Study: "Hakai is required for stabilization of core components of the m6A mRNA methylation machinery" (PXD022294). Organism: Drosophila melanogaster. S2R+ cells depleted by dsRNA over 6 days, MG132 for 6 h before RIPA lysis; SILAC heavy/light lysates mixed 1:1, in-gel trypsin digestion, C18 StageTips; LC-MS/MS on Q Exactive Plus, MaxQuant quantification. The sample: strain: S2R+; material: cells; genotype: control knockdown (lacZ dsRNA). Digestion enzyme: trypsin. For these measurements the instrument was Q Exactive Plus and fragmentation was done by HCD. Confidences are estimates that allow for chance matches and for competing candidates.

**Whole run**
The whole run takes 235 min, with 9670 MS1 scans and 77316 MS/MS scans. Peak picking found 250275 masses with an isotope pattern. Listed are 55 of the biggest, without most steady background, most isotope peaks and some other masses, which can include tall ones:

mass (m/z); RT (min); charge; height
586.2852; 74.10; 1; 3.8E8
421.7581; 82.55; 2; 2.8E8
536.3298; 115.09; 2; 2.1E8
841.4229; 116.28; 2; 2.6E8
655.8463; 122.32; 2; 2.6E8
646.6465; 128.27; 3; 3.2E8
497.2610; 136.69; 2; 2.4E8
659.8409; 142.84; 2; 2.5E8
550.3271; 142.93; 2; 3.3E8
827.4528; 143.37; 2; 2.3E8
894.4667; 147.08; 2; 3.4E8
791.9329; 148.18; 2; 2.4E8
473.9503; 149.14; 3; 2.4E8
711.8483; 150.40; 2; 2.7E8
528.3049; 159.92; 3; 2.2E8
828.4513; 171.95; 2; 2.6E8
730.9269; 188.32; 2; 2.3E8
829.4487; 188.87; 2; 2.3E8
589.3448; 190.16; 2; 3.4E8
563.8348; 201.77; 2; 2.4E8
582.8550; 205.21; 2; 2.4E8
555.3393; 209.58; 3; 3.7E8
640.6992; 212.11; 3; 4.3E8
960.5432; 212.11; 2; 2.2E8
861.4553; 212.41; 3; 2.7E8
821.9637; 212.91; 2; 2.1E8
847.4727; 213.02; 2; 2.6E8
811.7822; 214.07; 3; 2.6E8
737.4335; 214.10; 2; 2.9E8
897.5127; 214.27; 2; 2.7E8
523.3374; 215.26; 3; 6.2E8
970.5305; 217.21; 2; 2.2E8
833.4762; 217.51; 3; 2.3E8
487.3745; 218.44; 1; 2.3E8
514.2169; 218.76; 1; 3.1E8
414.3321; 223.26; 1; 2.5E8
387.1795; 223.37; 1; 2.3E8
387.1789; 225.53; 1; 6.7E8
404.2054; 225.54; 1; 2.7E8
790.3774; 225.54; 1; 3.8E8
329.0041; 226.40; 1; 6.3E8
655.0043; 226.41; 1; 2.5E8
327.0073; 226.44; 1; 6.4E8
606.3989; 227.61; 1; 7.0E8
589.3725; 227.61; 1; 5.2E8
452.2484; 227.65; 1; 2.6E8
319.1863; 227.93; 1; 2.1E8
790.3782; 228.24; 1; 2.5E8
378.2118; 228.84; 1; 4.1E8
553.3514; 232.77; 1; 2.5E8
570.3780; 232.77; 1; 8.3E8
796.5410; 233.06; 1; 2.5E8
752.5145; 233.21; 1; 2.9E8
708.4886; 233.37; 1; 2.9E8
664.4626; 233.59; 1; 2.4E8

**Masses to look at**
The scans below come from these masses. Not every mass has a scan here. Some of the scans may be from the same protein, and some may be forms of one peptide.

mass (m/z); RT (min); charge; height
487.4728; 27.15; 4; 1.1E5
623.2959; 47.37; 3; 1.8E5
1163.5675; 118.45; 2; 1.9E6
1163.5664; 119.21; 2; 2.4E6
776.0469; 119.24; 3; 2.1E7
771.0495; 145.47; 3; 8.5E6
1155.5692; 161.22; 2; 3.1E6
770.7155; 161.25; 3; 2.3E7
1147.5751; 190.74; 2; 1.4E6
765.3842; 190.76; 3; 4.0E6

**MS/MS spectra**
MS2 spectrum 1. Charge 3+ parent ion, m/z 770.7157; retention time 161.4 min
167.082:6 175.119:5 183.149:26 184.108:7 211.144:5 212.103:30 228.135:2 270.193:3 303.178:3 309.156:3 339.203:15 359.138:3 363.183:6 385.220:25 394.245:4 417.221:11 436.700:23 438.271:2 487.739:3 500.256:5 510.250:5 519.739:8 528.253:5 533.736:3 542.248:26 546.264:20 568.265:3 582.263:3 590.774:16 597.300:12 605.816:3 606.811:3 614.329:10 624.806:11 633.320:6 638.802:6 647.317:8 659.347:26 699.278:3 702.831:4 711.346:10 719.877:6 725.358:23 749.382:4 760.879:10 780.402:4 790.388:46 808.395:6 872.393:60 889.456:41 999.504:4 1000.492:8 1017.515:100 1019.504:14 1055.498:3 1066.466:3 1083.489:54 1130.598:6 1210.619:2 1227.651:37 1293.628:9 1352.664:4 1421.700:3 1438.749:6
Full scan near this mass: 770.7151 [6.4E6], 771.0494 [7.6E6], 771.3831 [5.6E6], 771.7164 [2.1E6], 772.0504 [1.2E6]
Annotated peaks: y1 at 175.119, y2 at 303.178, y3 at 417.221, y4 at 546.264, y5 at 659.347, y6 at 790.388, y7 at 889.456, y8 at 1017.515, y9 at 1130.598, y10 at 1227.651, y10^2+ at 614.329, y12 at 1438.749, y12^2+ at 719.877, b2 at 270.193, b3 at 385.220, b5 at 597.300, b6 at 725.358, b6^2+ at 363.183, b7 at 872.393, b7^2+ at 436.700, b9 at 1083.489, b9^2+ at 542.248, b10^2+ at 590.774, b11 at 1293.628, b11^2+ at 647.317, b12^2+ at 711.346, b13^2+ at 760.879, y4-H2O at 528.253, y8-H2O at 999.504, y8-NH3 at 1000.492, y8-H2O^2+ at 500.256, y10-NH3 at 1210.619, y10-NH3^2+ at 605.816, b3-H2O^2+ at 184.108, b7-CH4SO at 808.395, b9-NH3 at 1066.466, b9-NH3^2+ at 533.736, b10-NH3^2+ at 582.263, b11-NH3^2+ at 638.802, b12-NH3^2+ at 702.831, a9 at 1055.498, prec-CH4SO^3+ at 749.382, internal PI-CO at 183.149, internal PI at 211.144, internal PN at 212.103, internal QV at 228.135, internal PNP at 309.156, internal PIQ at 339.203, internal M[Oxidation]PN at 359.138, internal PIQV at 438.271, internal PDQM[Oxidation]PN at 699.278
Sequence: RLDPDQM[Oxidation]PNPIQVMIENQR [very high]

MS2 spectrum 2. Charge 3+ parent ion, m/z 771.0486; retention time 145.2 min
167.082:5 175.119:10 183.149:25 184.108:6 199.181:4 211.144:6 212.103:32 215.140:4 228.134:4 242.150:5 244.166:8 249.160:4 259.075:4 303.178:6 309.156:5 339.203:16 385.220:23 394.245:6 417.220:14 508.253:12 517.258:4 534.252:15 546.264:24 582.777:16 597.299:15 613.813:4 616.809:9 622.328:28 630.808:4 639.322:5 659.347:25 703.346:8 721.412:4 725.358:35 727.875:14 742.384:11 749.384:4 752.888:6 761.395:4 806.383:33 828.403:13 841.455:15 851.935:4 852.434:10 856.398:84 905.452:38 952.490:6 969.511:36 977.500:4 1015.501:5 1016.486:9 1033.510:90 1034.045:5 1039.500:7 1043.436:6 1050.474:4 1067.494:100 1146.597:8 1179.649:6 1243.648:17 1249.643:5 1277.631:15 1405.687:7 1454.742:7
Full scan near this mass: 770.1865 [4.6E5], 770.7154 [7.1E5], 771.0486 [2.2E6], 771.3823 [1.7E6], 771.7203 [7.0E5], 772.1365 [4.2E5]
Annotated peaks: y1 at 175.119, y2 at 303.178, y3 at 417.220, y4 at 546.264, y5 at 659.347, y6 at 806.383, y7 at 905.452, y8 at 1033.510, y8^2+ at 517.258, y9 at 1146.597, y10 at 1243.648, y10^2+ at 622.328, y12 at 1454.742, y12^2+ at 727.875, b3 at 385.220, b5 at 597.299, b6 at 725.358, b7 at 856.398, b9 at 1067.494, b9^2+ at 534.252, b10^2+ at 582.777, b11 at 1277.631, b11^2+ at 639.322, b12 at 1405.687, b12^2+ at 703.346, b13^2+ at 752.888, y6-CH4SO at 742.384, y7-CH4SO at 841.455, y8-CH4SO at 969.511, y8-H2O at 1015.501, y8-NH3 at 1016.486, y8-H2O^2+ at 508.253, y10-CH4SO at 1179.649, y10-NH3^2+ at 613.813, b3-H2O^2+ at 184.108, b9-NH3 at 1050.474, b11-NH3^2+ at 630.808, a7 at 828.403, a9 at 1039.500, a11 at 1249.643, prec-CH4SO^3+ at 749.384, internal PI-CO at 183.149, internal PI at 211.144, internal PN at 212.103, internal QV at 228.134, internal IQ at 242.150, internal PNP at 309.156, internal PIQ at 339.203
Sequence: RLDPDQMPNPIQVM[Oxidation]IENQR isolated at M+1 [very high]

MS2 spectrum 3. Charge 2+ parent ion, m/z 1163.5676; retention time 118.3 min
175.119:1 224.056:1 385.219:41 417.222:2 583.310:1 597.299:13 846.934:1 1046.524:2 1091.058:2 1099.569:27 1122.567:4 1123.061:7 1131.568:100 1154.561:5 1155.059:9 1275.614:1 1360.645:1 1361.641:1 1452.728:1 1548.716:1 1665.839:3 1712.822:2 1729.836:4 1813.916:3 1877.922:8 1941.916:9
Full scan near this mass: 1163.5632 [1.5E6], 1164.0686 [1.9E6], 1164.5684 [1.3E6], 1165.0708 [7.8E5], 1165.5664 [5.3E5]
Compared with scan 1, the neutral mass is about 16.00 Da heavier. Recurring here: scan 1's b3, b5, y1 and y3.
Annotated peaks: y1 at 175.119, y3 at 417.222, y14 at 1729.836, y16 at 1941.916, b3 at 385.219, b5 at 597.299, y14-CH4SO at 1665.839, y14-NH3 at 1712.822, y16-CH4SO at 1877.922, b11-H2O at 1275.614, prec-CH4SO^2+ at 1131.568, prec-H2O^2+ at 1154.561, prec-NH3^2+ at 1155.059
Sequence: RLDPDQM[Oxidation]PNPIQVM[Oxidation]IENQR [low]

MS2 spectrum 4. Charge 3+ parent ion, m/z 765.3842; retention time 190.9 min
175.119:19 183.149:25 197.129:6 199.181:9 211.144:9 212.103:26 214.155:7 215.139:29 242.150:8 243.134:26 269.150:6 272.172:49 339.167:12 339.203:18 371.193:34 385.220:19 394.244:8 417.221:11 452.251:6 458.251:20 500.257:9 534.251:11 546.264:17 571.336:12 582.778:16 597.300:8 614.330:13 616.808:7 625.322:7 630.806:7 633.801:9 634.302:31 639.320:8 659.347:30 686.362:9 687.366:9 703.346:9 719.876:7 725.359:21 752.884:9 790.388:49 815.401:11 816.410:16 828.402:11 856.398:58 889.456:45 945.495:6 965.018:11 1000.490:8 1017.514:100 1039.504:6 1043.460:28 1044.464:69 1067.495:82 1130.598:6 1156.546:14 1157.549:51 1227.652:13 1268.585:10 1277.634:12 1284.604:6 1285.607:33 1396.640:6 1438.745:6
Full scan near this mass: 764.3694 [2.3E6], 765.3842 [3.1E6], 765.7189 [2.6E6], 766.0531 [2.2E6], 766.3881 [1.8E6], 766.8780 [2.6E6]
Relative to scan 1, the neutral mass is about 15.99 Da lighter. Shared peaks include scan 1's y6, y7, y8, y9, y10, y10^2+, y12 and y12^2+. Shifted by that mass, divided by the ion's charge: that scan's b7 to 856.398, b9 to 1067.495, b9^2+ to 534.251, b10^2+ to 582.778, b11 to 1277.634.
Annotated peaks: y1 at 175.119, y3 at 417.221, y4 at 546.264, y5 at 659.347, y6 at 790.388, y7 at 889.456, y8 at 1017.514, y9 at 1130.598, y10 at 1227.652, y10^2+ at 614.330, y12 at 1438.745, y12^2+ at 719.876, b3 at 385.220, b5 at 597.300, b6 at 725.359, b7 at 856.398, b9 at 1067.495, b9^2+ at 534.251, b10^2+ at 582.778, b11 at 1277.634, b11^2+ at 639.320, b12^2+ at 703.346, b13^2+ at 752.884, y8-NH3 at 1000.490, y8-H2O^2+ at 500.257, b11-NH3^2+ at 630.806, a7 at 828.402, a9 at 1039.504, internal PI-CO at 183.149, internal PI at 211.144, internal PN at 212.103, internal IQ-CO at 214.155, internal IQ at 242.150, internal PIQ at 339.203
Sequence: RLDPDQMPNPIQVMIENQR [very high]
Probably co-isolated: LEQLC[Nethylmaleimide]EDLWPR, 2+, precursor 763.87. Ions: b2 at 243.134, y2 at 272.172, b3 at 371.193, y3 at 458.251, y4 at 571.336, y5 at 686.362, y6 at 815.401, y7 at 1043.460, y8 at 1156.546, y9 at 1284.604

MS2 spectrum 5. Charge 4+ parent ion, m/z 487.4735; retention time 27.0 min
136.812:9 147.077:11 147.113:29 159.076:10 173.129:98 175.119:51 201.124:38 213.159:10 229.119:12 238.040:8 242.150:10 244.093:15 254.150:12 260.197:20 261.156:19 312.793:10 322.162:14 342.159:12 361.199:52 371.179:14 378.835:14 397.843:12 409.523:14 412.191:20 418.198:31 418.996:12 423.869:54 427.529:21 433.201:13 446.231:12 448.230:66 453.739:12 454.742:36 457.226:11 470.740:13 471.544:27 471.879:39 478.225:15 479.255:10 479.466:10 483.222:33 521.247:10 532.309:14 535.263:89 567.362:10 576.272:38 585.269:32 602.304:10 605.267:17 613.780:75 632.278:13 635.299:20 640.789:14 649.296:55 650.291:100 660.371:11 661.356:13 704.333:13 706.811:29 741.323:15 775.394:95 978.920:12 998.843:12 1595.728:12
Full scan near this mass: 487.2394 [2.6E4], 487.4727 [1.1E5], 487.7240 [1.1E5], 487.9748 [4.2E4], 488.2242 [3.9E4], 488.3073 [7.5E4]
Annotated peaks: -
Sequence: no reliable match

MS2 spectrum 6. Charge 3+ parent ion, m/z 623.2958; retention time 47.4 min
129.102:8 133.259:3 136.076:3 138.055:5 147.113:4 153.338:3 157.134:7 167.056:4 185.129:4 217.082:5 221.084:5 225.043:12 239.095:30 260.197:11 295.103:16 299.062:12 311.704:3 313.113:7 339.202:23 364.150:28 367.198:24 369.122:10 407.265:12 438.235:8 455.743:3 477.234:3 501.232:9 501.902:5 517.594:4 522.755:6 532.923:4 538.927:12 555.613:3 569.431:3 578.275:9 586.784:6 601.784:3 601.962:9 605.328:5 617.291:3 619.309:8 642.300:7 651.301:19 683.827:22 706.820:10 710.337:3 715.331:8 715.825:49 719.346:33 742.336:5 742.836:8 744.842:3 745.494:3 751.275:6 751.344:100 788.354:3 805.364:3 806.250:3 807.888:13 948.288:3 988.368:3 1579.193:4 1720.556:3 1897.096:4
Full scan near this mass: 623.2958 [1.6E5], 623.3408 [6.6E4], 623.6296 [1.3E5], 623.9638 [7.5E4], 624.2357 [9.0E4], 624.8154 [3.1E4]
Annotated peaks: -
Sequence: unknown

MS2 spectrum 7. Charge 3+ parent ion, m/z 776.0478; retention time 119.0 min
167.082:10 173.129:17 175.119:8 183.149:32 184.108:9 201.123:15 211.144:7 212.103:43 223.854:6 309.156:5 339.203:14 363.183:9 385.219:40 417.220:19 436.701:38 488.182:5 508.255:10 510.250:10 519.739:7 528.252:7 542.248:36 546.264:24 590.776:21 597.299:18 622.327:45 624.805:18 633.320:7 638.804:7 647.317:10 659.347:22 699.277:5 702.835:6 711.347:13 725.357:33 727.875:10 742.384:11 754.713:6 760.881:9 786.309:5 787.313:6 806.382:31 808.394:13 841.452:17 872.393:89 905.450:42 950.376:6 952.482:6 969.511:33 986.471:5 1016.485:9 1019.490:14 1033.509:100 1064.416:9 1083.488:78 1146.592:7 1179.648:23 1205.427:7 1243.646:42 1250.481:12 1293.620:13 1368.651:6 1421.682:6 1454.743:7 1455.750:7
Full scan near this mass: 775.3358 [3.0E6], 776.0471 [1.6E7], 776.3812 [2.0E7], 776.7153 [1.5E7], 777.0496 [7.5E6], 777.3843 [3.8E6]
Against scan 1, this peptide measures about 16.00 Da heavier. Shared peaks include that scan's b11, b11^2+, b12^2+, b13^2+, y1, y3, y4 and y5. Shifted by that mass: scan 1's y6 to 806.382, y7 to 905.450, y8 to 1033.509, y9 to 1146.592, y10 to 1243.646.
Annotated peaks: y1 at 175.119, y3 at 417.220, y4 at 546.264, y5 at 659.347, y6 at 806.382, y7 at 905.450, y8 at 1033.509, y9 at 1146.592, y10 at 1243.646, y10^2+ at 622.327, y12 at 1454.743, y12^2+ at 727.875, b3 at 385.219, b5 at 597.299, b6 at 725.357, b6^2+ at 363.183, b7 at 872.393, b7^2+ at 436.701, b9 at 1083.488, b9^2+ at 542.248, b10^2+ at 590.776, b11 at 1293.620, b11^2+ at 647.317, b12 at 1421.682, b12^2+ at 711.347, b13^2+ at 760.881, y4-H2O at 528.252, y6-CH4SO at 742.384, y7-CH4SO at 841.452, y8-CH4SO at 969.511, y8-NH3 at 1016.485, y8-H2O^2+ at 508.255, y10-CH4SO at 1179.648, b3-H2O^2+ at 184.108, b7-CH4SO at 808.394, b9-CH4SO at 1019.490, b11-NH3^2+ at 638.804, b12-NH3^2+ at 702.835, prec-CH4SO^3+ at 754.713, internal PI-CO at 183.149, internal PI at 211.144, internal PN at 212.103, internal PNP at 309.156, internal PIQ at 339.203, internal PDQM[Oxidation] at 488.182, internal PDQM[Oxidation]PN at 699.277, y12 isotope at 1455.750
Sequence: RLDPDQM[Oxidation]PNPIQVM[Oxidation]IENQR [very high]

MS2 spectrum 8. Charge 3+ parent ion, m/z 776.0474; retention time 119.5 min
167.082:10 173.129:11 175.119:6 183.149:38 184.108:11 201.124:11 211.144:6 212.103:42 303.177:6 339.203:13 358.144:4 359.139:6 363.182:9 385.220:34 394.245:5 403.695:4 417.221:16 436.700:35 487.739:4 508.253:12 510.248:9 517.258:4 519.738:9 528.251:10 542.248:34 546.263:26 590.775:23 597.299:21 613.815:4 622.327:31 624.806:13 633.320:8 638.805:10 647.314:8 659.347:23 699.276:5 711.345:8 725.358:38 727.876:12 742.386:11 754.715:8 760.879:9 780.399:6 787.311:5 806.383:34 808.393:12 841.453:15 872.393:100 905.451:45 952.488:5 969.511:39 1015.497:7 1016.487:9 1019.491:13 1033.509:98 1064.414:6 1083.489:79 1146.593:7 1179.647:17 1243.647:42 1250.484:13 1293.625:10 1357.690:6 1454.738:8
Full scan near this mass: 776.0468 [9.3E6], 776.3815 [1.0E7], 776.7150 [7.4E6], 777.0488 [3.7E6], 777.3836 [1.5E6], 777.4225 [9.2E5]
The same precursor as scan 7 and at about the same time. Recurring here: that scan's y6, y7, y8, y9, y10, y10^2+, y12 and y12^2+.
Annotated peaks: y1 at 175.119, y2 at 303.177, y3 at 417.221, y4 at 546.263, y5 at 659.347, y6 at 806.383, y6^2+ at 403.695, y7 at 905.451, y8 at 1033.509, y8^2+ at 517.258, y9 at 1146.593, y10 at 1243.647, y10^2+ at 622.327, y11 at 1357.690, y12 at 1454.738, y12^2+ at 727.876, b3 at 385.220, b5 at 597.299, b6 at 725.358, b6^2+ at 363.182, b7 at 872.393, b7^2+ at 436.700, b9 at 1083.489, b9^2+ at 542.248, b10^2+ at 590.775, b11 at 1293.625, b11^2+ at 647.314, b12^2+ at 711.345, b13^2+ at 760.879, y4-H2O at 528.251, y6-CH4SO at 742.386, y7-CH4SO at 841.453, y8-CH4SO at 969.511, y8-H2O at 1015.497, y8-NH3 at 1016.487, y8-H2O^2+ at 508.253, y10-CH4SO at 1179.647, y10-NH3^2+ at 613.815, b3-H2O^2+ at 184.108, b7-CH4SO at 808.393, b9-CH4SO at 1019.491, b11-NH3^2+ at 638.805, prec-CH4SO^3+ at 754.715, internal PI-CO at 183.149, internal PI at 211.144, internal PN at 212.103, internal PIQ at 339.203, internal M[Oxidation]PN at 359.139, internal PDQM[Oxidation]PN at 699.276
Sequence: RLDPDQM[Oxidation]PNPIQVM[Oxidation]IENQR [very high]

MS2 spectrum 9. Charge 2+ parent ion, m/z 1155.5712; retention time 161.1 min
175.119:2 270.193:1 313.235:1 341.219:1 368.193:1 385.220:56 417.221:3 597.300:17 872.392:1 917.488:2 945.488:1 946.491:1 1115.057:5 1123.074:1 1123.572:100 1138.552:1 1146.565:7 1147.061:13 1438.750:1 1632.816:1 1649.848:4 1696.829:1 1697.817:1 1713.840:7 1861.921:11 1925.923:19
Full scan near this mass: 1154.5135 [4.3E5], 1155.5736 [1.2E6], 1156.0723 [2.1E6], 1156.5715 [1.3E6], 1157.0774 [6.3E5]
Same neutral mass as scan 1, at another charge and at about the same time. Shared peaks include scan 1's b2, b3, b5, b7, y1, y3 and y12.
Annotated peaks: y1 at 175.119, y3 at 417.221, y12 at 1438.750, y14 at 1713.840, y16 at 1925.923, b2 at 270.193, b3 at 385.220, b5 at 597.300, b7 at 872.392, y14-CH4SO at 1649.848, y14-NH3 at 1696.829, y16-CH4SO at 1861.921, b3-NH3 at 368.193, prec-CH4SO^2+ at 1123.572, prec-H2O^2+ at 1146.565, prec-NH3^2+ at 1147.061, internal IQV at 341.219
Sequence: RLDPDQM[Oxidation]PNPIQVMIENQR [high]

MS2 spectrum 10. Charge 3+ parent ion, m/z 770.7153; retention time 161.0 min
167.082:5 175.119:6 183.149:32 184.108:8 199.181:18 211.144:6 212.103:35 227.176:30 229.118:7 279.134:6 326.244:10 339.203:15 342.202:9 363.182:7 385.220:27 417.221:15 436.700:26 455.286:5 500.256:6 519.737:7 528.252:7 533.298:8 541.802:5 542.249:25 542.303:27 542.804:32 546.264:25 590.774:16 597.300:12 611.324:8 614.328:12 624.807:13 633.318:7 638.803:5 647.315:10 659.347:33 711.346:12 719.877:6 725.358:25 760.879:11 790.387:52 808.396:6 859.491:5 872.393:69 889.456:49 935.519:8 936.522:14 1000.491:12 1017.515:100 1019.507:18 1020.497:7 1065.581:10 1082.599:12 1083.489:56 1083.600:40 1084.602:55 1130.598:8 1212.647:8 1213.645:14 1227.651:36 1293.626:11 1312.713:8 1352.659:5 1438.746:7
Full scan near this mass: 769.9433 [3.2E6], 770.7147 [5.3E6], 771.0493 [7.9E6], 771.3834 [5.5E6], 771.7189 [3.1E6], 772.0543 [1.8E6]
Same precursor as scan 1 and at about the same time. Shared peaks include that scan's y6, y7, y8, y9, y10, y10^2+, y12 and y12^2+.
Annotated peaks: y1 at 175.119, y3 at 417.221, y4 at 546.264, y5 at 659.347, y6 at 790.387, y7 at 889.456, y8 at 1017.515, y9 at 1130.598, y10 at 1227.651, y10^2+ at 614.328, y12 at 1438.746, y12^2+ at 719.877, b3 at 385.220, b5 at 597.300, b6 at 725.358, b6^2+ at 363.182, b7 at 872.393, b7^2+ at 436.700, b9 at 1083.489, b9^2+ at 542.249, b10^2+ at 590.774, b11 at 1293.626, b11^2+ at 647.315, b12^2+ at 711.346, b13^2+ at 760.879, y4-H2O at 528.252, y8-NH3 at 1000.491, y8-H2O^2+ at 500.256, b3-H2O^2+ at 184.108, b7-CH4SO at 808.396, b11-NH3^2+ at 638.803, internal PI-CO at 183.149, internal PI at 211.144, internal PN at 212.103, internal LD at 229.118, internal PIQ at 339.203
Sequence: RLDPDQM[Oxidation]PNPIQVMIENQR [very high]

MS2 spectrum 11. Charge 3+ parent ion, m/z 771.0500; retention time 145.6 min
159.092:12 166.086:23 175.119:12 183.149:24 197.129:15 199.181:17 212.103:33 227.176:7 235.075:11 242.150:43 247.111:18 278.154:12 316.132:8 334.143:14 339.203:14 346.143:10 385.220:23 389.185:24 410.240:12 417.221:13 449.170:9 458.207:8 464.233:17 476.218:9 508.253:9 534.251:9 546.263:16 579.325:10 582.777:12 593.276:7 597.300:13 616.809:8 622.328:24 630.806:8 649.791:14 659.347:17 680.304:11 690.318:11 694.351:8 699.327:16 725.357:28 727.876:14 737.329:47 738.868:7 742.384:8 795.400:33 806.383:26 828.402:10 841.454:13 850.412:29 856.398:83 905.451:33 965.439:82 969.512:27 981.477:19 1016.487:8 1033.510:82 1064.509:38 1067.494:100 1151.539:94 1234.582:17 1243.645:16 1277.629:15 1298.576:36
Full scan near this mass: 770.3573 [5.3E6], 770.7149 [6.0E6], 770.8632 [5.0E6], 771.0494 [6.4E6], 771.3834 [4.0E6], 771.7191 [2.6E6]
Annotated peaks: y1 at 175.119, y3 at 417.221, y4 at 546.263, y5 at 659.347, y6 at 806.383, y7 at 905.451, y8 at 1033.510, y10 at 1243.645, y10^2+ at 622.328, y12^2+ at 727.876, b3 at 385.220, b5 at 597.300, b6 at 725.357, b7 at 856.398, b9 at 1067.494, b9^2+ at 534.251, b10^2+ at 582.777, b11 at 1277.629, y6-CH4SO at 742.384, y7-CH4SO at 841.454, y8-CH4SO at 969.512, y8-NH3 at 1016.487, y8-H2O^2+ at 508.253, b11-NH3^2+ at 630.806, a7 at 828.402, internal PIQ at 339.203
Sequence: RLDPDQMPNPIQVM[Oxidation]IENQR isolated at M+1 [very high]

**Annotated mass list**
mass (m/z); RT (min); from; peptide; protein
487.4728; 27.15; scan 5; not assigned; -
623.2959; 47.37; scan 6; not assigned; -
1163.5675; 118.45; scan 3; RLDPDQM[Oxidation]PNPIQVM[Oxidation]IENQR (uncertain); Sec24CD, if the peptide is right
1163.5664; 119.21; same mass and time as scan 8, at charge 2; RLDPDQM[Oxidation]PNPIQVM[Oxidation]IENQR; Sec24CD
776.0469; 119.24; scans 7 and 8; RLDPDQM[Oxidation]PNPIQVM[Oxidation]IENQR; Sec24CD
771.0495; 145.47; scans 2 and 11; RLDPDQMPNPIQVM[Oxidation]IENQR isolated at M+1; Sec24CD
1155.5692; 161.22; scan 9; RLDPDQM[Oxidation]PNPIQVMIENQR; Sec24CD
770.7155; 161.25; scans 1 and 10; RLDPDQM[Oxidation]PNPIQVMIENQR; Sec24CD
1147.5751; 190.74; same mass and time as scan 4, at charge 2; RLDPDQMPNPIQVMIENQR; Sec24CD
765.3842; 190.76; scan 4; RLDPDQMPNPIQVMIENQR; Sec24CD